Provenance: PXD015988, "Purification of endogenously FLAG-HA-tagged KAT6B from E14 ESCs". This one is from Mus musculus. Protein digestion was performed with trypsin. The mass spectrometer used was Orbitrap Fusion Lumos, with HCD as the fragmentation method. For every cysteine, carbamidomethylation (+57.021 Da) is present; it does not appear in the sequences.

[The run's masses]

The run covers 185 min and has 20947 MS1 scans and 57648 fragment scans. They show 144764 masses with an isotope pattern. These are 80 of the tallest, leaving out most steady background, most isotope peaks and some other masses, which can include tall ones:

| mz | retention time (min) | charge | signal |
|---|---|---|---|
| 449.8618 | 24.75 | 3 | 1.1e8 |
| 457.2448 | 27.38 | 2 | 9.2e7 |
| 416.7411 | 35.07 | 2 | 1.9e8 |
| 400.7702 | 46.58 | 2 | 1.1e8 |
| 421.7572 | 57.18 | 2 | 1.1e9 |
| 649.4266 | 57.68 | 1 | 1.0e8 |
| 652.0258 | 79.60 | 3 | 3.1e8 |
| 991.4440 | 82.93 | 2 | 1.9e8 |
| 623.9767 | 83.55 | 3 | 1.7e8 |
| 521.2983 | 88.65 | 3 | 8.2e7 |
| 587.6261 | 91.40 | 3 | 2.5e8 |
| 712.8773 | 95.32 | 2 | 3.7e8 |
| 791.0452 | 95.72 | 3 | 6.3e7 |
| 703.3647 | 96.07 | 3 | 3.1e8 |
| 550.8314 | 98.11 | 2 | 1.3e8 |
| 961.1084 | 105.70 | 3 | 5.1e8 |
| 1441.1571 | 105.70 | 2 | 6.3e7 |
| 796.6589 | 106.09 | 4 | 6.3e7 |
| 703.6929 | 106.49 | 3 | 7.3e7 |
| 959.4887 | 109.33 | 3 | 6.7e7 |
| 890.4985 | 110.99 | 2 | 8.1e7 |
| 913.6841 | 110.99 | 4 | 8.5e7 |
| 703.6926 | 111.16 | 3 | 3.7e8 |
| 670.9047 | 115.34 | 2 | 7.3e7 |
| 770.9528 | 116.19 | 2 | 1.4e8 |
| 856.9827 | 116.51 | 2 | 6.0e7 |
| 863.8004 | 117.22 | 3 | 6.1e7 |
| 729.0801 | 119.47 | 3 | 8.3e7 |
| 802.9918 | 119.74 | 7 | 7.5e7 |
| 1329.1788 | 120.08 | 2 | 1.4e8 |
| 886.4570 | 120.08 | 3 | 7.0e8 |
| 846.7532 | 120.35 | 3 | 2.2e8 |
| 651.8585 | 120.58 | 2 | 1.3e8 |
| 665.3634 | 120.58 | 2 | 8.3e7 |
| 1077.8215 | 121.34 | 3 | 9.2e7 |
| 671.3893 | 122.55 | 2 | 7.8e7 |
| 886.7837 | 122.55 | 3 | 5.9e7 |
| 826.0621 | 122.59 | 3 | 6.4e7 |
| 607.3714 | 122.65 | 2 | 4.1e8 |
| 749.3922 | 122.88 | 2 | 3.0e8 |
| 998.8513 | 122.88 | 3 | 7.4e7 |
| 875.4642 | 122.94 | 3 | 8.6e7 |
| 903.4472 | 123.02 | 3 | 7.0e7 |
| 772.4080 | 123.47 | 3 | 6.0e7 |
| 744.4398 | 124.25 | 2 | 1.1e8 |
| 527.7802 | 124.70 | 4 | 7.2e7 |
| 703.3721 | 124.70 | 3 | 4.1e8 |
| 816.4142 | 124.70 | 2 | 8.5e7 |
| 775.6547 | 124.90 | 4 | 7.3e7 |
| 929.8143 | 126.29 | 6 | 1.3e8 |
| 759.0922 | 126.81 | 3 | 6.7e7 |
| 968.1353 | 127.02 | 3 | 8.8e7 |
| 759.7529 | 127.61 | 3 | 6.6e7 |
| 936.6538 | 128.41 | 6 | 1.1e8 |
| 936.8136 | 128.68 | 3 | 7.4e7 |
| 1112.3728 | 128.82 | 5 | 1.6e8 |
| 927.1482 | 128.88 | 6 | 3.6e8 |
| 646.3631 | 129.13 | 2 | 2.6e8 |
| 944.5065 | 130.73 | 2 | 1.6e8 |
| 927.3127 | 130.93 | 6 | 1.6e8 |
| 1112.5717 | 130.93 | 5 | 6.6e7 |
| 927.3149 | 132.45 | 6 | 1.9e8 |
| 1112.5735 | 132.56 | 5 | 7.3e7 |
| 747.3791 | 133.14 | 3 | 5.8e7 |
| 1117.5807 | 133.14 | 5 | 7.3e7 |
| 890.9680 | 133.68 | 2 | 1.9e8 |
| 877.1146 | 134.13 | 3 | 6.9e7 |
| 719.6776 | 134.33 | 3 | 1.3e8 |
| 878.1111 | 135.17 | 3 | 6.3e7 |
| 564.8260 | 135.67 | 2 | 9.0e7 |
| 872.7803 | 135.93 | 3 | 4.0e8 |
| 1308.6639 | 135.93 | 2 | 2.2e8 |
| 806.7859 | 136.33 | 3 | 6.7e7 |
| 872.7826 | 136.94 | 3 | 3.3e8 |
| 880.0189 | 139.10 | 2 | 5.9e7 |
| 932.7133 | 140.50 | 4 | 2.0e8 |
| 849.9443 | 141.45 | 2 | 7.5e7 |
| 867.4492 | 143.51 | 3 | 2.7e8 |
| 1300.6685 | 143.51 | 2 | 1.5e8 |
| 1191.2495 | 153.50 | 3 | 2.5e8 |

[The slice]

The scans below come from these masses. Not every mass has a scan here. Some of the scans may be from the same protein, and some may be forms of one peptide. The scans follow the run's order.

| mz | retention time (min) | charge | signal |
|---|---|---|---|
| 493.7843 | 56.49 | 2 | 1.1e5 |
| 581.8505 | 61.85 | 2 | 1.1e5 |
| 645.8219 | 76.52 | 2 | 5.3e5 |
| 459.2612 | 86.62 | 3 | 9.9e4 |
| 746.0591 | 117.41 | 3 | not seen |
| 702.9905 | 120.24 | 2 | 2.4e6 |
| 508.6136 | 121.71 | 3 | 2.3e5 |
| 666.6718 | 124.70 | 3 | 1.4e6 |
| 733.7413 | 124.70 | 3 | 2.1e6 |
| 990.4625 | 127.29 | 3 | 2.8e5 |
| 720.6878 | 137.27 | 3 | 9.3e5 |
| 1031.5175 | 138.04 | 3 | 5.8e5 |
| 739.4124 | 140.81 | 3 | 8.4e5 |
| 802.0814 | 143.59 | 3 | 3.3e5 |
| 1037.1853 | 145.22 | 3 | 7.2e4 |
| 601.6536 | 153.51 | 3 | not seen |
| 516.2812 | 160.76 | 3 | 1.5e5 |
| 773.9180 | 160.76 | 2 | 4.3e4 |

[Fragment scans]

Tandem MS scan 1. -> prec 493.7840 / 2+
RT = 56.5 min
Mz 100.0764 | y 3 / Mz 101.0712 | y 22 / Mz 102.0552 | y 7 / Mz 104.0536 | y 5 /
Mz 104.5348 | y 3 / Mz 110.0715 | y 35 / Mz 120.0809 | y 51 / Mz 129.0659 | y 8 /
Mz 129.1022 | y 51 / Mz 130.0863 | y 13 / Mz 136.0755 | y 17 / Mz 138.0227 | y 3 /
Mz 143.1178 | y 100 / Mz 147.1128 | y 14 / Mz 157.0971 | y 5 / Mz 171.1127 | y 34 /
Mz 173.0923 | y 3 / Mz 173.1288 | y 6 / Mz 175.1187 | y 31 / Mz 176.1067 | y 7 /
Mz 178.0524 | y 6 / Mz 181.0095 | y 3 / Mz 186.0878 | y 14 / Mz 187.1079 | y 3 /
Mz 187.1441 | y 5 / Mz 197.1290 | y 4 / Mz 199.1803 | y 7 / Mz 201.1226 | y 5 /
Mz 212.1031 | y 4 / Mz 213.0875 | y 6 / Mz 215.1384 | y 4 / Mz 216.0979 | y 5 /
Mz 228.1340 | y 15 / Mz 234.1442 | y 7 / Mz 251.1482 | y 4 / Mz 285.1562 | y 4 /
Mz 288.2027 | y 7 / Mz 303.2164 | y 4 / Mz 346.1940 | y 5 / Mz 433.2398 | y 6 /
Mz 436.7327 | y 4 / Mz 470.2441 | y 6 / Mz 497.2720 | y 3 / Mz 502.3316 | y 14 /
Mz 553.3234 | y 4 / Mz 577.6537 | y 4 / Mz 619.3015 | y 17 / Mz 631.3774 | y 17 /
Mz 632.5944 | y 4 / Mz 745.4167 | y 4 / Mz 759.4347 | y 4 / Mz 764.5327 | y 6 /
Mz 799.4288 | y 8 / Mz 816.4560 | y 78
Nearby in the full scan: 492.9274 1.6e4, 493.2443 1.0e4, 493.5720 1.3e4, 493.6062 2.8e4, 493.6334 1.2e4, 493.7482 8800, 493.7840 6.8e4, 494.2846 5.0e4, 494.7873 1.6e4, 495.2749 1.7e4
Hits:
1. AVGQETLLR (very high, 99%)
Peak labels: {"imm Q": 101.0712, "imm E": 102.0552, "internal VG-CO": 129.1022, "a2": 143.1178, "internal VG": 157.0971, "b2": 171.1127, "y1": 175.1187, "internal GQ": 186.0878, "internal TL-CO": 187.1441, "internal TL-H2O": 197.1290, "internal TL": 215.1384, "b3": 228.1340, "internal VGQ": 285.1562, "y2": 288.2027, "y4": 502.3316, "y5": 631.3774, "y6": 759.4347, "y7-NH3": 799.4288, "y7": 816.4560}

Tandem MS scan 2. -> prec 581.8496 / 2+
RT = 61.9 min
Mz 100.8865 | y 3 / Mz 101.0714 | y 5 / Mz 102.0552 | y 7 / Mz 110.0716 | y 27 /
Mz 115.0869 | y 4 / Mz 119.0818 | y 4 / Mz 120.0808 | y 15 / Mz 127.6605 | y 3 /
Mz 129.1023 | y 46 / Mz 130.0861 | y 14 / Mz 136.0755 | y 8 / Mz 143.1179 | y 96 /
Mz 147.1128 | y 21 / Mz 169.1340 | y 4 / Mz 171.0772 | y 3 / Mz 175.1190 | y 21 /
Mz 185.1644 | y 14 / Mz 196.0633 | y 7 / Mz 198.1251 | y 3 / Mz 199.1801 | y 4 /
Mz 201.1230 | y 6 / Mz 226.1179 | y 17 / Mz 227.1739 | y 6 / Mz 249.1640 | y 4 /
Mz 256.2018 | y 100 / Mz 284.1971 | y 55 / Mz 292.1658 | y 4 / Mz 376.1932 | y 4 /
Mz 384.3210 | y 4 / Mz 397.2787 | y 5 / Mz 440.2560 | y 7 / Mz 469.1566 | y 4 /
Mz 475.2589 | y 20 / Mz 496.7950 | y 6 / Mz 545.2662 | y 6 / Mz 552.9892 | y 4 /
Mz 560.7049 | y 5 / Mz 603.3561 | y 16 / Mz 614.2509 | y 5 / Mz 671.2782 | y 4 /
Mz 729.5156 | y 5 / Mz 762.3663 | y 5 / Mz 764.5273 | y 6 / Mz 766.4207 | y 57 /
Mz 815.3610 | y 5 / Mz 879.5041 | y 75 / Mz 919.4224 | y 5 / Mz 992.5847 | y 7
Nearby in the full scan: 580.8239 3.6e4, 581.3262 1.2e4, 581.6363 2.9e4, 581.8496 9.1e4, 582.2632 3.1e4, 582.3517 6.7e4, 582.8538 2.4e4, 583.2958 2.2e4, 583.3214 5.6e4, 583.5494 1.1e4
Hits:
1. VAILGYRSVGK (high, 90%)
Peak labels: {"y1-H2O": 129.1023, "y1-NH3": 130.0861, "imm Y": 136.0755, "a2": 143.1179, "y1": 147.1128, "internal IL-CO": 199.1801, "internal IL": 227.1739, "a3": 256.2018, "b3": 284.1971, "b4": 397.2787, "y8 2+": 440.2560, "y9 2+": 496.7950, "y7": 766.4207, "y8": 879.5041, "y9": 992.5847}

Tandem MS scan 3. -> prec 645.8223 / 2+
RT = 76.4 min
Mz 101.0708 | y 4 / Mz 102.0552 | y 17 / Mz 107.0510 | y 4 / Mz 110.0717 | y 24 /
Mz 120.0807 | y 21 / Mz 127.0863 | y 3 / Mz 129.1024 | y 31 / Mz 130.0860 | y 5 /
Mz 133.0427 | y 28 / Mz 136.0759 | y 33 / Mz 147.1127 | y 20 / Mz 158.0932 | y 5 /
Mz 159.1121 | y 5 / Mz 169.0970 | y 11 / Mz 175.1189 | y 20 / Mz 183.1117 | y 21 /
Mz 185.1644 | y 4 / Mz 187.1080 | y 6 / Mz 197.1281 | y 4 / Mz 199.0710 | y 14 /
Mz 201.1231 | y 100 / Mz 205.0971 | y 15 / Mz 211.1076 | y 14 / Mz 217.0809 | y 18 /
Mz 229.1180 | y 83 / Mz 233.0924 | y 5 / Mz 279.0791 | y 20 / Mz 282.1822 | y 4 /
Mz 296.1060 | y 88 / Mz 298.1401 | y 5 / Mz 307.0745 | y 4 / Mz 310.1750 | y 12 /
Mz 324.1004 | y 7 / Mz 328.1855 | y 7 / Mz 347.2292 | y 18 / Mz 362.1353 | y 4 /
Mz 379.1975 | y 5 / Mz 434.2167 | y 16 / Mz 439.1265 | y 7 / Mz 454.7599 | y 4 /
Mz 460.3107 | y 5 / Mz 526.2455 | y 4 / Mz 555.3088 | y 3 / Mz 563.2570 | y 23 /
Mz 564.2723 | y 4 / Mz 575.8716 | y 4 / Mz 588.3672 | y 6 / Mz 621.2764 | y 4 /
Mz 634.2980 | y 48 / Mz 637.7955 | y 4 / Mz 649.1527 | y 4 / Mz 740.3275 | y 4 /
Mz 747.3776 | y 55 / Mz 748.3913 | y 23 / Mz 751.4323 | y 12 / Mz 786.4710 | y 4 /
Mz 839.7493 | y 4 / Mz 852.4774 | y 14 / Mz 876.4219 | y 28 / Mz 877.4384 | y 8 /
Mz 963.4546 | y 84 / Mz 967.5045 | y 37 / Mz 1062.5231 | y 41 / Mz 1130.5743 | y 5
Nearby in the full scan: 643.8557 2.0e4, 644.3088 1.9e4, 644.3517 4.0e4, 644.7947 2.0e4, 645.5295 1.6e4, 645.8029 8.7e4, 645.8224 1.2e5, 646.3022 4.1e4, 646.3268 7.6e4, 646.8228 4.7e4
Hits:
1. EVVSELAECVR (very high, 99%)
Peak labels: {"a1": 102.0552, "imm C(cam)": 133.0427, "y1-NH3": 158.0932, "internal VS-CO": 159.1121, "internal VS-H2O": 169.0970, "y1": 175.1189, "internal VS": 187.1080, "internal SE-H2O": 199.0710, "a2": 201.1231, "b2-H2O": 211.1076, "internal SE": 217.0809, "b2": 229.1180, "b3-H2O": 310.1750, "b3": 328.1855, "y3": 434.2167, "b5-H2O": 526.2455, "y4": 563.2570, "y5": 634.2980, "y6": 747.3776, "y7": 876.4219, "y8": 963.4546, "y9": 1062.5231}
Probable second peptide in the scan: CYDTYQLSLK [z=2] - y1 147.1127, b2 324.1004, y3 347.2292, b3 439.1265, y4 460.3107, y5 588.3672, y6 751.4323, y7 852.4774, y8 967.5045, y9 1130.5743

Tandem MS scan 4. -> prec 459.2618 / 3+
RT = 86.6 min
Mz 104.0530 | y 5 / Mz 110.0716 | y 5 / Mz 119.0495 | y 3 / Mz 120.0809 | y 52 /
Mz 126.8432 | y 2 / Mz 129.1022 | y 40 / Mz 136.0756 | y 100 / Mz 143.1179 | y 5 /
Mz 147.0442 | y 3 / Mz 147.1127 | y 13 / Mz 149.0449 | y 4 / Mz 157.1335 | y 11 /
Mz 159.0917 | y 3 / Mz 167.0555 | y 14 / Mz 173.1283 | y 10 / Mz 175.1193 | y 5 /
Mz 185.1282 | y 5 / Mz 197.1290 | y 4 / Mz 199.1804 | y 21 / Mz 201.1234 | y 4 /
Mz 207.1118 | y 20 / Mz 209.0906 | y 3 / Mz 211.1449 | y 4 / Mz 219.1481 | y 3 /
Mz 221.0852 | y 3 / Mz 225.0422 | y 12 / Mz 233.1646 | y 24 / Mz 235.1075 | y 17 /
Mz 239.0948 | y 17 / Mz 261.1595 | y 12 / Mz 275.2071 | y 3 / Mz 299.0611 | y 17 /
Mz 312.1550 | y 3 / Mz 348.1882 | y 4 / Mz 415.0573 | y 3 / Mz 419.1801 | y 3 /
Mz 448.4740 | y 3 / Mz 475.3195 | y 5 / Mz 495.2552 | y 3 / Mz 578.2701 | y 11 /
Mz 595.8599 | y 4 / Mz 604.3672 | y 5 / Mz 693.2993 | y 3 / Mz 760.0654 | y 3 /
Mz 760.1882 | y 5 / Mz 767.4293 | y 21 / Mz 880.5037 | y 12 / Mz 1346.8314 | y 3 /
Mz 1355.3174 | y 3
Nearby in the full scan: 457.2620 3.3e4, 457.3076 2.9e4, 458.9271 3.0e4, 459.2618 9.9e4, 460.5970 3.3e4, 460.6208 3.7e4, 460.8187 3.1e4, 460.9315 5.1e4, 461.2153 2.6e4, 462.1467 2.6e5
Hits:
1. YALFIYESLKK with an M+1 precursor (very high, 99%)
Peak labels: {"imm F": 120.0809, "y1-H2O": 129.1022, "imm Y": 136.0756, "y1": 147.1127, "internal AL-CO": 157.1335, "internal SL-CO": 173.1283, "internal AL": 185.1282, "internal SL": 201.1234, "a2": 207.1118, "internal LF-CO": 233.1646, "b2": 235.1075, "internal LF": 261.1595, "y2": 275.2071, "b3": 348.1882, "y4": 475.3195, "b4": 495.2552, "y5": 604.3672, "y6": 767.4293, "y7": 880.5037}

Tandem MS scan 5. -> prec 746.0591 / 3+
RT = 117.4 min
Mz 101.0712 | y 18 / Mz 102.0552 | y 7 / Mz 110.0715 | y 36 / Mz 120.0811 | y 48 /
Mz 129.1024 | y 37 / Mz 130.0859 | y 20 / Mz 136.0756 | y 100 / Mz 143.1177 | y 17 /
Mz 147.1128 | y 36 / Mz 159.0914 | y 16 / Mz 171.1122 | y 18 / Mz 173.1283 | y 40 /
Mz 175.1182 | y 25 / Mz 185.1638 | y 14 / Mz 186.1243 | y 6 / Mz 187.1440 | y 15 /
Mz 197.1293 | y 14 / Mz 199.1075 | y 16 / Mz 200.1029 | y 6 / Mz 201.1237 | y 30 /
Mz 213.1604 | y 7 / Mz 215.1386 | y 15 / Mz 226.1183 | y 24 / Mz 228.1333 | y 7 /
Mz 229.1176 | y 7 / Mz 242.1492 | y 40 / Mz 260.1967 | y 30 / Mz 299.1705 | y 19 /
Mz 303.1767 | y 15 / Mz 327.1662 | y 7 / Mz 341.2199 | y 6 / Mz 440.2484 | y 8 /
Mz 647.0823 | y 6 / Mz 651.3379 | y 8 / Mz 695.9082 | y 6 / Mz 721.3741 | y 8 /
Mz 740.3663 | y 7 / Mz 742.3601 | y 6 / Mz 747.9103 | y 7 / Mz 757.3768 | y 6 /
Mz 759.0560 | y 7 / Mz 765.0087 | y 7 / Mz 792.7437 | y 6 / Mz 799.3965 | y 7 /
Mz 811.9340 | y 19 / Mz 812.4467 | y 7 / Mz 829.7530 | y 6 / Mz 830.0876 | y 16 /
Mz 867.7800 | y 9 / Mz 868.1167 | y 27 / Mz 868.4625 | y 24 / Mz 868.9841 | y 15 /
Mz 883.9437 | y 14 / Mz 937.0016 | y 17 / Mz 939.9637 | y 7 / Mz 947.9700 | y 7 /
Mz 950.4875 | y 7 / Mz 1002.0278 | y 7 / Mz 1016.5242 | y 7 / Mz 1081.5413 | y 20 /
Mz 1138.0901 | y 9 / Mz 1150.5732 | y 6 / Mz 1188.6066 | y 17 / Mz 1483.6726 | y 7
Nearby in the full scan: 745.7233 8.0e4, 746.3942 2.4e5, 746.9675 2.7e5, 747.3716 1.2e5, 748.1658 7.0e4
Hits:
1. AGIVQAVITEDSDLLAFGCKK with an M+1 precursor (low, 60%)
2. AAQQLRAEKASYAEQLSMLK (very low, 10%)
More than one peptide fits the precursor and some of the fragments.
Peak labels under the best match: {"a2": 101.0712, "imm E": 102.0552, "imm F": 120.0811, "y1-H2O": 129.1024, "y1-NH3": 130.0859, "y1": 147.1128, "b3": 242.1492, "b4": 341.2199, "y13 2+": 742.3601, "y16 2+": 883.9437, "y17 2+": 947.9700}

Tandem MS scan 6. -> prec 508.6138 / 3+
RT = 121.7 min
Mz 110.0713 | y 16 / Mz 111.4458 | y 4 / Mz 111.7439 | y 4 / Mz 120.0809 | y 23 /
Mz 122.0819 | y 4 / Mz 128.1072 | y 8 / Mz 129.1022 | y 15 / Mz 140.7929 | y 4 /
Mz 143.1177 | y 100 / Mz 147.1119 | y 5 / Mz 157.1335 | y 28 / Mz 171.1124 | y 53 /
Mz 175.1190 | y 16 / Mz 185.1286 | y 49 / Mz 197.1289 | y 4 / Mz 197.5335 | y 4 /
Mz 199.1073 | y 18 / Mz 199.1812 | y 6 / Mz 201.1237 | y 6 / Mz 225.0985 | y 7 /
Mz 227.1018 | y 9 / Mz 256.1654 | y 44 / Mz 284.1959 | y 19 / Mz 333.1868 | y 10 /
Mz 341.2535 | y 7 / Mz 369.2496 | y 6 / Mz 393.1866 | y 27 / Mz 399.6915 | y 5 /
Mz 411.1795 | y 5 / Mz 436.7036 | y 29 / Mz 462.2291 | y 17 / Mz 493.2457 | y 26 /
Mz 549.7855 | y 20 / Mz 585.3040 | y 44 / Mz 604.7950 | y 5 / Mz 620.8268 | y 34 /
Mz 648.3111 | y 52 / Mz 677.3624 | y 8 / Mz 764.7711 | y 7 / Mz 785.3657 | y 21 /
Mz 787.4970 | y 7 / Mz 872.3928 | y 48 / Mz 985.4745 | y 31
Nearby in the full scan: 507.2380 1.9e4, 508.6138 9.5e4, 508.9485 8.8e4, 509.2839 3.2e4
Hits:
1. GLLAALLSHWEASR (very high, 99%)
Peak labels: {"imm H": 110.0713, "a2": 143.1177, "internal LA-CO": 157.1335, "b2": 171.1124, "y1": 175.1190, "internal LA": 185.1286, "internal LS": 201.1237, "internal SH": 225.0985, "internal LAA": 256.1654, "b3": 284.1959, "y3": 333.1868, "internal LLAA": 369.2496, "y6 2+": 393.1866, "y7 2+": 436.7036, "y4": 462.2291, "y8 2+": 493.2457, "y9 2+": 549.7855, "y10 2+": 585.3040, "y11 2+": 620.8268, "y5": 648.3111, "y12 2+": 677.3624, "y6": 785.3657, "y7": 872.3928, "y8": 985.4745}

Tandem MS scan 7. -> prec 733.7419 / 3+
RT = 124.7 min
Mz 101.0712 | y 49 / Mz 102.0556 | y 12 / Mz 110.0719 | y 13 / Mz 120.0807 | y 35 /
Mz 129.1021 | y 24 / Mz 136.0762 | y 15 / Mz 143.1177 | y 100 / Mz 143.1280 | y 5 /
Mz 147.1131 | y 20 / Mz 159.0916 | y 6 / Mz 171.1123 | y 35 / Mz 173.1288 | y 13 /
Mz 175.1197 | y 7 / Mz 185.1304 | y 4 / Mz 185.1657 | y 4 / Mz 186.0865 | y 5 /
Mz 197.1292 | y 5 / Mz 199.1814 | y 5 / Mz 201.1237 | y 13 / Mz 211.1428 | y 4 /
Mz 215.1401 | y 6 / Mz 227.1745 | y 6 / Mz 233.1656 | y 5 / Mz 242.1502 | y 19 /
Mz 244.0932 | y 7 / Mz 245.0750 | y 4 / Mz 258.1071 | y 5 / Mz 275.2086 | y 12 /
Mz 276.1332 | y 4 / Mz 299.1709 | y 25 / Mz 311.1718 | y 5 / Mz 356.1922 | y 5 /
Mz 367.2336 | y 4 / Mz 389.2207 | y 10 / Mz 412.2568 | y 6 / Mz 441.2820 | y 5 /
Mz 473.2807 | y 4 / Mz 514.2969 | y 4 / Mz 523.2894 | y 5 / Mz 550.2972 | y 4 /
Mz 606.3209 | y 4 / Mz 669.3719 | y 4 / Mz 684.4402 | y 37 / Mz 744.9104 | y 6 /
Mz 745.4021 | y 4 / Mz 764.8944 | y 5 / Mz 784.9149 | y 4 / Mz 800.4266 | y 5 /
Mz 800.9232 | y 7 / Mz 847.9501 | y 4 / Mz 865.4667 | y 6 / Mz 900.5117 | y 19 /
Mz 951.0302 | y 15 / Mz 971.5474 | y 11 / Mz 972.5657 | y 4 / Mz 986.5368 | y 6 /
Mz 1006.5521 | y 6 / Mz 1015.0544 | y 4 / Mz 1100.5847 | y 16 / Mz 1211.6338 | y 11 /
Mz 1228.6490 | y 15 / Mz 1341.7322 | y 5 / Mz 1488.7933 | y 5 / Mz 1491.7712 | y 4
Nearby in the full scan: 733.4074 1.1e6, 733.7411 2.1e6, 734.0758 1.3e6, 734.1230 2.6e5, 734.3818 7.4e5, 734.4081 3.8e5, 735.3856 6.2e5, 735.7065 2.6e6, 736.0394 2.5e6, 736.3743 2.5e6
Hits:
1. GIQGLLQFIQEASEPVNVKK with an M+1 precursor (moderate, 80%)
2. GIQGLLQ(deam)FIQEASEPVNVKK (very low, 5%)
Either deamidation, or the instrument picked a heavier isotope.
Peak labels under the best match: {"imm Q": 101.0712, "imm E": 102.0556, "imm F": 120.0807, "y1-H2O": 129.1021, "a2": 143.1177, "y1": 147.1131, "b2": 171.1123, "internal QG": 186.0865, "internal PV": 197.1292, "internal LL-CO": 199.1814, "internal LL": 227.1745, "internal IQ": 242.1502, "internal QE": 258.1071, "y2": 275.2086, "internal QF": 276.1332, "b3": 299.1709, "internal PVN": 311.1718, "b4": 356.1922, "internal IQGL": 412.2568, "internal VNVK": 441.2820, "y11-NH3 2+": 606.3209, "y6": 684.4402, "y13 2+": 744.9104, "y14-NH3 2+": 800.4266, "y14-NH3 2+ M+1": 800.9232, "y15 2+": 865.4667, "y8": 900.5117, "y9": 971.5474, "y10": 1100.5847, "y11-NH3": 1211.6338, "y11": 1228.6490, "y12": 1341.7322, "y13": 1488.7933}

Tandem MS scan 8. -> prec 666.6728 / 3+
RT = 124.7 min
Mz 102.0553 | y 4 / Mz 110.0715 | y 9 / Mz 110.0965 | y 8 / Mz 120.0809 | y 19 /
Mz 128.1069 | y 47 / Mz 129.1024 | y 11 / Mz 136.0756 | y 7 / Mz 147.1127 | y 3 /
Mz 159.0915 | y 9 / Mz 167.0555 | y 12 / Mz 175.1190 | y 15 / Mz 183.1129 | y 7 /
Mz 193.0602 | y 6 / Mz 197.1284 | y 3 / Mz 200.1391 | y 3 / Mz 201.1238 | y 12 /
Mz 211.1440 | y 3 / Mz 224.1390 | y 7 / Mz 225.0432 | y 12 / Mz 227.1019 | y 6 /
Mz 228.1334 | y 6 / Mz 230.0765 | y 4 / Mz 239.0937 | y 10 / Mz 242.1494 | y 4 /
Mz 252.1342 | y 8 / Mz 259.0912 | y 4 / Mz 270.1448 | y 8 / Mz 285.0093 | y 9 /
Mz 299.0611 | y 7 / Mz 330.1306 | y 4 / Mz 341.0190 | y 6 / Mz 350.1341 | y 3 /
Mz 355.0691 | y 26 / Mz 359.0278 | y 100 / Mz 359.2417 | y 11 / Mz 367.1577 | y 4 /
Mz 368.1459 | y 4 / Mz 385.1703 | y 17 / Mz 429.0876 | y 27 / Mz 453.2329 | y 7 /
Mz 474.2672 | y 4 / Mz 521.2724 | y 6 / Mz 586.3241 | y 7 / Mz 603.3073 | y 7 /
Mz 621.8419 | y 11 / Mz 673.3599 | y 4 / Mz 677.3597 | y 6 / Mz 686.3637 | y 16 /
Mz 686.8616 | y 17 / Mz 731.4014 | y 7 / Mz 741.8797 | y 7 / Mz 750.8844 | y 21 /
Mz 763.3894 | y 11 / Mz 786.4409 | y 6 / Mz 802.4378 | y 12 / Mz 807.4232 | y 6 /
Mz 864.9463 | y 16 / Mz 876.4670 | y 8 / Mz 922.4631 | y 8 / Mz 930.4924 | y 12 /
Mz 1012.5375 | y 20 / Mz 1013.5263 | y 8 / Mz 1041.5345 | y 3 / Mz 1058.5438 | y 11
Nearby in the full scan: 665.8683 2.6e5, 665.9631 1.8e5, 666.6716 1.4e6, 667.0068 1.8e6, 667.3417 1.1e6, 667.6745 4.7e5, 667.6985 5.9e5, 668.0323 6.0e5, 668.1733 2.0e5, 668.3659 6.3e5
Hits:
1. SLQSVAEERAGRHCGALR with an M+1 precursor (low, 60%)
Peak labels: {"imm E": 102.0553, "imm H": 110.0715, "y1": 175.1190, "b2-H2O": 183.1129, "b2": 201.1238, "y3": 359.2417, "b6": 586.3241, "y13 2+": 741.8797}

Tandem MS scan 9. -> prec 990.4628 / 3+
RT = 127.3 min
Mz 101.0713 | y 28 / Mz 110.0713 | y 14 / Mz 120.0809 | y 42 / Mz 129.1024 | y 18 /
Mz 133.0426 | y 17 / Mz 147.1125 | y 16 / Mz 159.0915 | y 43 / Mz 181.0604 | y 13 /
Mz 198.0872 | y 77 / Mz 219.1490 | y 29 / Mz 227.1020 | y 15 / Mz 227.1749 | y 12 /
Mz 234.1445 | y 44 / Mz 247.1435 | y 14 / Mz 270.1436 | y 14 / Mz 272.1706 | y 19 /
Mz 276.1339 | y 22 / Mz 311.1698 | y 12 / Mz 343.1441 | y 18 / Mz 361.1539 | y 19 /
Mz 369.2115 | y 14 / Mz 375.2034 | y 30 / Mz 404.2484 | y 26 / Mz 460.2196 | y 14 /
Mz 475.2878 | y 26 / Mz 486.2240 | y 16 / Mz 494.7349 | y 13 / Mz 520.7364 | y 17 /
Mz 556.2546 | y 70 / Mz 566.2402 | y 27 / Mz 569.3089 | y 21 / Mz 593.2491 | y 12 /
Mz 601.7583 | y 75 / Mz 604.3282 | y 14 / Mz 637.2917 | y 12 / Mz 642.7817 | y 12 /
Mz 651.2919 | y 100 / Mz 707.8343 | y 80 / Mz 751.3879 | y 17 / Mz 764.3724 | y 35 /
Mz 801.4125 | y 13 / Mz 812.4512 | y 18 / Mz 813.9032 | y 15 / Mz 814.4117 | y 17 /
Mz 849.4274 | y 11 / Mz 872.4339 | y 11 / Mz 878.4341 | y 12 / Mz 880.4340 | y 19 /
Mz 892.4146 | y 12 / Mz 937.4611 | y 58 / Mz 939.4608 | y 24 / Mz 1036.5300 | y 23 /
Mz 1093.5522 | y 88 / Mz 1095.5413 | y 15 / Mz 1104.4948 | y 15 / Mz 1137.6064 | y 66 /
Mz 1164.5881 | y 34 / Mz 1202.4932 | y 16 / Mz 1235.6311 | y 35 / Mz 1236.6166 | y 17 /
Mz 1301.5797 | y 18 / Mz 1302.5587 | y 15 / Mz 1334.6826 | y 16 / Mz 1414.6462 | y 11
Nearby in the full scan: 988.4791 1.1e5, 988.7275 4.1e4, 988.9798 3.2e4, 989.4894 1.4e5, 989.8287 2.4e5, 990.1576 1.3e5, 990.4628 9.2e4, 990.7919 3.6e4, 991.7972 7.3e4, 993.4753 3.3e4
Hits:
1. VFQFLCSQSCCNWLPLDGWSHVVK with an M+2 precursor (low, 55%)
Peak labels: {"imm Q": 101.0713, "imm H": 110.0713, "imm F": 120.0809, "y1-H2O": 129.1024, "imm C(cam)": 133.0426, "y1": 147.1125, "imm W": 159.0915, "a2": 219.1490, "b2": 247.1435, "y6-H2O 2+": 369.2115, "b3": 375.2034, "y10 2+": 569.3089, "y7": 812.4512, "y10": 1137.6064}

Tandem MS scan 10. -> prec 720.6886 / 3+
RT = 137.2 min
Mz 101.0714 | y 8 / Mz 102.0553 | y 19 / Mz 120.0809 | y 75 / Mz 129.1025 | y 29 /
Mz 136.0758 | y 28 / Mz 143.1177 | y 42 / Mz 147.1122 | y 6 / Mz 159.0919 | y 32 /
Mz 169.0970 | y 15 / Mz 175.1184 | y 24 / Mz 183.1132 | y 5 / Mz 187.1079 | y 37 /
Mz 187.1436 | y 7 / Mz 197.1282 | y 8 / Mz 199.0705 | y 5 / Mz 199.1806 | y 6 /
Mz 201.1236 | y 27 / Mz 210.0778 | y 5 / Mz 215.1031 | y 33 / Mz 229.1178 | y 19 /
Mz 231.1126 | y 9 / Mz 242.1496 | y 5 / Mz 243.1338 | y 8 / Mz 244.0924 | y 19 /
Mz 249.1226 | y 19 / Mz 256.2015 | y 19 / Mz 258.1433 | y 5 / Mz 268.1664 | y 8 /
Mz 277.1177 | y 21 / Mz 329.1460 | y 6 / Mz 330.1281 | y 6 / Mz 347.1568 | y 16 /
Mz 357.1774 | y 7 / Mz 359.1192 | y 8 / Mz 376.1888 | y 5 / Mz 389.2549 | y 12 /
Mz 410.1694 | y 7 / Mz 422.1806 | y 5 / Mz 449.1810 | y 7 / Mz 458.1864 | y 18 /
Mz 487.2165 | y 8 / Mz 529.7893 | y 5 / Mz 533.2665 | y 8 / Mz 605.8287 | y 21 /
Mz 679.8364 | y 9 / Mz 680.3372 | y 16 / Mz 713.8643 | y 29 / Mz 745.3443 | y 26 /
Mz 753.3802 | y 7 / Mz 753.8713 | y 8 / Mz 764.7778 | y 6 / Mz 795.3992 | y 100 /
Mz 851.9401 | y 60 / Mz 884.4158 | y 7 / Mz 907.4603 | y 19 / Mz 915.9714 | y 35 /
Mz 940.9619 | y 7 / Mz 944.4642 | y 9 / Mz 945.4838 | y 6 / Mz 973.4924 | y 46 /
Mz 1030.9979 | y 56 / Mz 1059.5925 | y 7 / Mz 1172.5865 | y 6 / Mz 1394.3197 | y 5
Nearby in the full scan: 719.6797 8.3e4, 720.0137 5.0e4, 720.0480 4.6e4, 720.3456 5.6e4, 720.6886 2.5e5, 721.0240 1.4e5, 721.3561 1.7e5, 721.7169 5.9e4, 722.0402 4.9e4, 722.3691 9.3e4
Hits:
1. VDDQIYSEFREIFETLR (very high, 99%)
Peak labels: {"imm Q": 101.0714, "imm E": 102.0553, "imm F": 120.0809, "imm Y": 136.0758, "y1": 175.1184, "a2": 187.1079, "b2": 215.1031, "internal QI": 242.1496, "internal EI": 243.1338, "internal DQ": 244.0924, "internal EF-CO": 249.1226, "internal EF": 277.1177, "b3": 330.1281, "internal DQI": 357.1774, "internal DDQ": 359.1192, "b4": 458.1864, "y9 2+": 605.8287, "y11 2+": 713.8643, "y12 2+": 795.3992, "y13 2+": 851.9401, "y14-NH3 2+": 907.4603, "y14 2+": 915.9714, "y15 2+": 973.4924, "y16 2+": 1030.9979}

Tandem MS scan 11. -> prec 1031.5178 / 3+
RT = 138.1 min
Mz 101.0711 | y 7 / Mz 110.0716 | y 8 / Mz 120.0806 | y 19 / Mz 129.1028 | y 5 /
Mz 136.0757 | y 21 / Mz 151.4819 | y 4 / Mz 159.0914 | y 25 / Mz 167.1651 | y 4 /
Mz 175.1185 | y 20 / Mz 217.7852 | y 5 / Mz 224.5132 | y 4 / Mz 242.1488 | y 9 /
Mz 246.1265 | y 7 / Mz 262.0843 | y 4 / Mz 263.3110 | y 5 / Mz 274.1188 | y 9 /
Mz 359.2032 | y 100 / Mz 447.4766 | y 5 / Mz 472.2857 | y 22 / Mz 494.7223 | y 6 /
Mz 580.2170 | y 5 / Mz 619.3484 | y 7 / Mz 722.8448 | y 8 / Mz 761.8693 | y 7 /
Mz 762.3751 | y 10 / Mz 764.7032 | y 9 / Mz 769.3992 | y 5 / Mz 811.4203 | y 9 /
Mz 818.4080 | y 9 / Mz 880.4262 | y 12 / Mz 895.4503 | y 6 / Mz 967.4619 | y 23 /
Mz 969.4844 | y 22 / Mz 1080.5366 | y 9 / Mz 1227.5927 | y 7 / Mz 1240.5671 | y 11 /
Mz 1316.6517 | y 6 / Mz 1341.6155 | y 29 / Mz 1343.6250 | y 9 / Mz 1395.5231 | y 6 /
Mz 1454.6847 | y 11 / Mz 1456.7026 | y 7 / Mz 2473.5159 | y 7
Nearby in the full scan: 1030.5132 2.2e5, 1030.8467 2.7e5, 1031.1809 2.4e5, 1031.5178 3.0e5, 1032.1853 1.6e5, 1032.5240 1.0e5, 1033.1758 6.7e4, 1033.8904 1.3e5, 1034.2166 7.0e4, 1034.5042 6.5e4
Hits:
1. VPHPGSVGNLYSWQILTCLSCTFLPSR with an M+3 precursor (high, 90%)
Peak labels: {"imm Q": 101.0711, "imm H": 110.0716, "imm F": 120.0806, "imm Y": 136.0757, "imm W": 159.0914, "y1": 175.1185, "internal QI": 242.1488, "internal CL-CO": 246.1265, "internal TC": 262.0843, "internal CL": 274.1188, "y3": 359.2032, "y4": 472.2857, "y5": 619.3484, "b14 2+": 761.8693, "b14 2+ M+1": 762.3751, "b15 2+": 818.4080, "y7": 880.4262, "y8": 967.4619, "y9": 1080.5366, "b22-NH3 2+": 1227.5927, "y10": 1240.5671, "y11": 1341.6155, "y12": 1454.6847}

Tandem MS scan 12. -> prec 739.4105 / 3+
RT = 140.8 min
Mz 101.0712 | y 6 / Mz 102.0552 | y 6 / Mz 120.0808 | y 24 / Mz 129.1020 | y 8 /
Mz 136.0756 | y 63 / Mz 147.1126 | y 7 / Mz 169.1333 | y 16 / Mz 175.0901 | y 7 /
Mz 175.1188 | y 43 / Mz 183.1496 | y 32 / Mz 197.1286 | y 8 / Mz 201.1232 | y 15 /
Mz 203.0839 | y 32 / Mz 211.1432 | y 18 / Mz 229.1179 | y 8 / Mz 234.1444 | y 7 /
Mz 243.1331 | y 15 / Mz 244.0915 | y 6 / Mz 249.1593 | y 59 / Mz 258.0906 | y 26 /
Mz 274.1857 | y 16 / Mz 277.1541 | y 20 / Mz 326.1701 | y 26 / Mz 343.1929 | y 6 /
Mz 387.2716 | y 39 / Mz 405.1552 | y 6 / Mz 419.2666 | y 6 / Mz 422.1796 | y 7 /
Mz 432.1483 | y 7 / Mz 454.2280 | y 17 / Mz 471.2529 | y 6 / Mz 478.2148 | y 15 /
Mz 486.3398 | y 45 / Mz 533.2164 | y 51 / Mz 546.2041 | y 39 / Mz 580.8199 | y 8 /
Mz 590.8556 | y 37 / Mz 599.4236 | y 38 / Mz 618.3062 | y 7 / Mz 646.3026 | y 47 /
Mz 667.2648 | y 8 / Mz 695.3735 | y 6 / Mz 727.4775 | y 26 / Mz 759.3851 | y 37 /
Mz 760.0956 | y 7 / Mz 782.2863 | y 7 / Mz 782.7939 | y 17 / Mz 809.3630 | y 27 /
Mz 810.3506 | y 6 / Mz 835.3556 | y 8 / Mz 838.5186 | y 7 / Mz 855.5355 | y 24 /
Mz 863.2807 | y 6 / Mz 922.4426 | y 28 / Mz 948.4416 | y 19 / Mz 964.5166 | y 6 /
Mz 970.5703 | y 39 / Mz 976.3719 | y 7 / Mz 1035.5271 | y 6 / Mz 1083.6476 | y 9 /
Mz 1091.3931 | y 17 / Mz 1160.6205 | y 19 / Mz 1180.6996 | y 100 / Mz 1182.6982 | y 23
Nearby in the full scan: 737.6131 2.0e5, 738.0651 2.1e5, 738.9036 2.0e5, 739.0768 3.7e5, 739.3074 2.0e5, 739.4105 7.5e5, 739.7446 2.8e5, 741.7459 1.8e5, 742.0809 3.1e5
Hits:
1. YLPCFQILPLDQQLVLVR with an M+1 precursor (very high, 99%)
Peak labels: {"imm Q": 101.0712, "imm F": 120.0808, "imm Y": 136.0756, "y1": 175.1188, "internal LP-CO": 183.1496, "internal LD-CO": 201.1232, "internal LP": 211.1432, "internal LD": 229.1179, "internal DQ": 244.0915, "a2": 249.1593, "internal PC": 258.0906, "y2": 274.1857, "b2": 277.1541, "internal PLD": 326.1701, "y3": 387.2716, "internal PCF": 405.1552, "internal PLDQ": 454.2280, "y4": 486.3398, "internal PCFQ": 533.2164, "y10 2+": 590.8556, "y5": 599.4236, "internal PCFQI": 646.3026, "internal PLDQQL": 695.3735, "y6": 727.4775, "internal PCFQIL": 759.3851, "b6": 809.3630, "y7-NH3": 838.5186, "y7": 855.5355, "b7": 922.4426, "y8": 970.5703, "b8": 1035.5271, "y9": 1083.6476, "y10": 1180.6996}

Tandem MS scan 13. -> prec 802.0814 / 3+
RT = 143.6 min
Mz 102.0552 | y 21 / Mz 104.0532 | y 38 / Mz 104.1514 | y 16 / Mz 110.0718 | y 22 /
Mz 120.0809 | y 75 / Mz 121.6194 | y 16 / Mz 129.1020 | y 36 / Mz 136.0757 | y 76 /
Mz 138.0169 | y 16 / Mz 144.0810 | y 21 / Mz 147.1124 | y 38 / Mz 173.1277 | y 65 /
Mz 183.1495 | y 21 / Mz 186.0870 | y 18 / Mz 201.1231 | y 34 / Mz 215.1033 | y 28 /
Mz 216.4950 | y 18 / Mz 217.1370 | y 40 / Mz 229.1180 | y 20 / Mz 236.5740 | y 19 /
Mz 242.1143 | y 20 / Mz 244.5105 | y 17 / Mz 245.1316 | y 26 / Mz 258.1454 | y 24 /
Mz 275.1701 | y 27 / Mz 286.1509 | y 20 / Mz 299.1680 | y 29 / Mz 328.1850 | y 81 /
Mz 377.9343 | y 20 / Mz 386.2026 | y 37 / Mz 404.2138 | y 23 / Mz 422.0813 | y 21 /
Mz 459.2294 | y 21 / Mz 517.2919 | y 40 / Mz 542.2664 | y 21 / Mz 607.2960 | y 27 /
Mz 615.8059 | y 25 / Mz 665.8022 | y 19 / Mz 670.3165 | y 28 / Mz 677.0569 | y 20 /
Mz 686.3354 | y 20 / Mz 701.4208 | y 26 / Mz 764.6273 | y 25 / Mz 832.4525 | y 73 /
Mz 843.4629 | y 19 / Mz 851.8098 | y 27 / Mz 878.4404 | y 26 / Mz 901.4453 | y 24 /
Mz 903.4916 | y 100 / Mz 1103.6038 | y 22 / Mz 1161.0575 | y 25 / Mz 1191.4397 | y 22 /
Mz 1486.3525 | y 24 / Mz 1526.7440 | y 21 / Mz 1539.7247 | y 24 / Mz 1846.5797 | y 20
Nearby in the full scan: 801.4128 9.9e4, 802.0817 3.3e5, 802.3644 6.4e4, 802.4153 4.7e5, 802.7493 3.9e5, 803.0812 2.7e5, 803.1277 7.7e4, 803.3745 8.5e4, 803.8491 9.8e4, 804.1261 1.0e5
Hits:
1. MLNDKGLEDITASIAMAIIEQK (high, 90%)
Peak labels: {"imm E": 102.0552, "imm M": 104.0532, "y1-H2O": 129.1020, "y1": 147.1124, "a2": 217.1370, "b2": 245.1316, "y2-NH3": 258.1454, "y2": 275.1701, "y3-H2O": 386.2026, "y3": 404.2138, "y4": 517.2919, "b11-NH3 2+": 607.2960, "b11 2+": 615.8059, "b13-NH3 2+": 686.3354, "y6": 701.4208, "y7": 832.4525, "b8": 901.4453, "y8": 903.4916, "y10": 1103.6038}

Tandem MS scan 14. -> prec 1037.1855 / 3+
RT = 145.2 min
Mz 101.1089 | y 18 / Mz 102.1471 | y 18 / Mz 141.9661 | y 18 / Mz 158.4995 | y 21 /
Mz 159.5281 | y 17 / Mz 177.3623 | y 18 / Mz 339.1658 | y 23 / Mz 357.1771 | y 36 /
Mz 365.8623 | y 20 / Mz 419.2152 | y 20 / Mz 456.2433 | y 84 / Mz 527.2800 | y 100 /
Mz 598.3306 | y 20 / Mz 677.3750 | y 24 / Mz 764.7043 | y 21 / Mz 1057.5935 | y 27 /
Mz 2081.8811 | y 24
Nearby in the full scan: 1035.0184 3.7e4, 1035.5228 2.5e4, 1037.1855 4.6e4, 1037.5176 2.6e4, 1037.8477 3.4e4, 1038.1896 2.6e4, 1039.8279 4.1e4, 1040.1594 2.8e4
Hits:
1. (ac)-AATAVAAGTGSPAGTESAEGGPGAAAALELWLNK (low, 60%)
Peak labels: {"b4-H2O": 339.1658, "b4": 357.1771, "b5": 456.2433, "b6": 527.2800, "b7": 598.3306, "y13 2+": 677.3750, "y9": 1057.5935}

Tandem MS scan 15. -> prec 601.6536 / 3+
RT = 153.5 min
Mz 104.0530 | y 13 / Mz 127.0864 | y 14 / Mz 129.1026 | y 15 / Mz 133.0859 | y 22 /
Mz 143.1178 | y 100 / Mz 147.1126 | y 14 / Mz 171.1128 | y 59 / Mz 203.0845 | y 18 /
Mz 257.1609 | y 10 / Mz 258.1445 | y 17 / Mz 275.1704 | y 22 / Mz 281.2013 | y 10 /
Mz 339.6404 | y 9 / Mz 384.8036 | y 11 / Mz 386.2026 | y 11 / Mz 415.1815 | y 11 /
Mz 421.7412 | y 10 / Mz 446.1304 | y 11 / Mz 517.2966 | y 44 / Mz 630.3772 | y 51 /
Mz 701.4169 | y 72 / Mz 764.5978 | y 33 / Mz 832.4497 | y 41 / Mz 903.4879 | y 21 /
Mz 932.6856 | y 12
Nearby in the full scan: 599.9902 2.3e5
Against scan 13, the neutral mass is about 601.28 Da lighter. Recurring here: scan 13's y1, y2, y4, y6, y7 and y8.
Hits:
1. GLEDITASIAMAIIEQK (very high, 99%)
Peak labels: {"imm M": 104.0530, "y1-H2O": 129.1026, "a2": 143.1178, "y1": 147.1126, "b2": 171.1128, "internal AM": 203.0845, "y2-H2O": 257.1609, "y2-NH3": 258.1445, "y2": 275.1704, "y3-H2O": 386.2026, "b4": 415.1815, "y4": 517.2966, "y5": 630.3772, "y6": 701.4169, "y7": 832.4497, "y8": 903.4879}

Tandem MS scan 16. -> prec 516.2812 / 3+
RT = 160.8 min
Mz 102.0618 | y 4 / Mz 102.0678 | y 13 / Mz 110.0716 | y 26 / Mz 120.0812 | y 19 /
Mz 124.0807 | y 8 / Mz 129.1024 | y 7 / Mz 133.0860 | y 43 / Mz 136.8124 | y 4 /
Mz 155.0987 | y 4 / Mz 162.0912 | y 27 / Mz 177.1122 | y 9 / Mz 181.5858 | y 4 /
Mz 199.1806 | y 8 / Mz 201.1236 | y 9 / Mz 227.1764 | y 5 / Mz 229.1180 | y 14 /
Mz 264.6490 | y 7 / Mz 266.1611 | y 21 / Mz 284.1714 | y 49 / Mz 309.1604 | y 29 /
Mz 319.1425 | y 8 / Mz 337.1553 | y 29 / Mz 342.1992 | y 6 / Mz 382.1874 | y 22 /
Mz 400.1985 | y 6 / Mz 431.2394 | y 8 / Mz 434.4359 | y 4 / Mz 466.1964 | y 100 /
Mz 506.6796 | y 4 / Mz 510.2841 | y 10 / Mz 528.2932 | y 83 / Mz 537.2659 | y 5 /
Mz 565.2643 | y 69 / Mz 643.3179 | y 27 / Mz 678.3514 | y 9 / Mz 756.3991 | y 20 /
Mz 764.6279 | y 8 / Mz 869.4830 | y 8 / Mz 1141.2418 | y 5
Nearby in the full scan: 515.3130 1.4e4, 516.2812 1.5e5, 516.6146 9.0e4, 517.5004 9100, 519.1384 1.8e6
Hits:
1. (ac)-FFEVILIDPFHK (high, 90%)
Peak labels: {"imm H": 110.0716, "imm F": 120.0812, "y1-H2O": 129.1024, "a1": 162.0912, "internal IL-CO": 199.1806, "internal EV-CO": 201.1236, "internal IL": 227.1764, "internal EV": 229.1180, "y4 2+": 264.6490, "y2-H2O": 266.1611, "y2": 284.1714, "a2": 309.1604, "b2-H2O": 319.1425, "b2": 337.1553, "internal EVI": 342.1992, "internal PFH": 382.1874, "y3": 431.2394, "b3": 466.1964, "parent-H2O 3+": 510.2841, "y4": 528.2932, "a4": 537.2659, "b4": 565.2643, "y5": 643.3179, "b5": 678.3514, "y6": 756.3991, "y7": 869.4830}

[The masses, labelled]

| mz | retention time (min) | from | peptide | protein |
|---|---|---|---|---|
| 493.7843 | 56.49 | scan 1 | AVGQETLLR | Wrnip1 |
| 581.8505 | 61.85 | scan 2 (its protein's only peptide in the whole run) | VAILGYRSVGK | Rhebl1 (rests on one peptide) |
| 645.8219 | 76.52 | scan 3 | EVVSELAECVR | Gemin4 |
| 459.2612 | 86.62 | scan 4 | YALFIYESLKK with an M+1 precursor | Myo10 |
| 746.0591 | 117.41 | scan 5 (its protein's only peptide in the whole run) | AGIVQAVITEDSDLLAFGCKK with an M+1 precursor (uncertain) | Exo1, if the peptide is right (rests on one peptide) |
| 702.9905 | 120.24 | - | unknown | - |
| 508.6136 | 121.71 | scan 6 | GLLAALLSHWEASR | Ints5 |
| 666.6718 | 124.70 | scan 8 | SLQSVAEERAGRHCGALR with an M+1 precursor (uncertain) | Rpl15, if the peptide is right |
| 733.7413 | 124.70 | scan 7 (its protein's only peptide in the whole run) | GIQGLLQFIQEASEPVNVKK with an M+1 precursor (uncertain) | Exo1 (rests on one peptide) |
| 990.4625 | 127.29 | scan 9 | VFQFLCSQSCCNWLPLDGWSHVVK with an M+2 precursor (uncertain) | Gemin4, if the peptide is right |
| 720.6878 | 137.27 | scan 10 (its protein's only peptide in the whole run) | VDDQIYSEFREIFETLR | Pbdc1 (rests on one peptide) |
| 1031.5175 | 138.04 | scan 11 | VPHPGSVGNLYSWQILTCLSCTFLPSR with an M+3 precursor | Myo10 |
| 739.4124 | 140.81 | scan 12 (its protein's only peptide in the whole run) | YLPCFQILPLDQQLVLVR with an M+1 precursor | Nr0b1 (rests on one peptide) |
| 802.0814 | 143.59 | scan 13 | MLNDKGLEDITASIAMAIIEQK | Gemin4 |
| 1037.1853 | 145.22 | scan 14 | (ac)-AATAVAAGTGSPAGTESAEGGPGAAAALELWLNK (uncertain) | Gga2, if the peptide is right |
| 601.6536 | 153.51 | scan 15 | GLEDITASIAMAIIEQK | Gemin4 |
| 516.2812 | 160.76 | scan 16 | (ac)-FFEVILIDPFHK | Rpl15 |
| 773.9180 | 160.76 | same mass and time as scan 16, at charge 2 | (ac)-FFEVILIDPFHK | Rpl15 |

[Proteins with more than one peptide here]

- Scans 3, 13 and 15: 3 peptides of Gem (Nuclear organelle) associated protein 4 (Gemin4, Q6P6L6). These scans cover residues 374-384 and 393-414 of its 1058 residues. Scan 9 may belong here too.
- Scans 4 and 11: 2 peptides of Unconventional myosin-X (Myo10, F8VQB6). These scans cover residues 1621-1647 and 1672-1682 of its 2062 residues.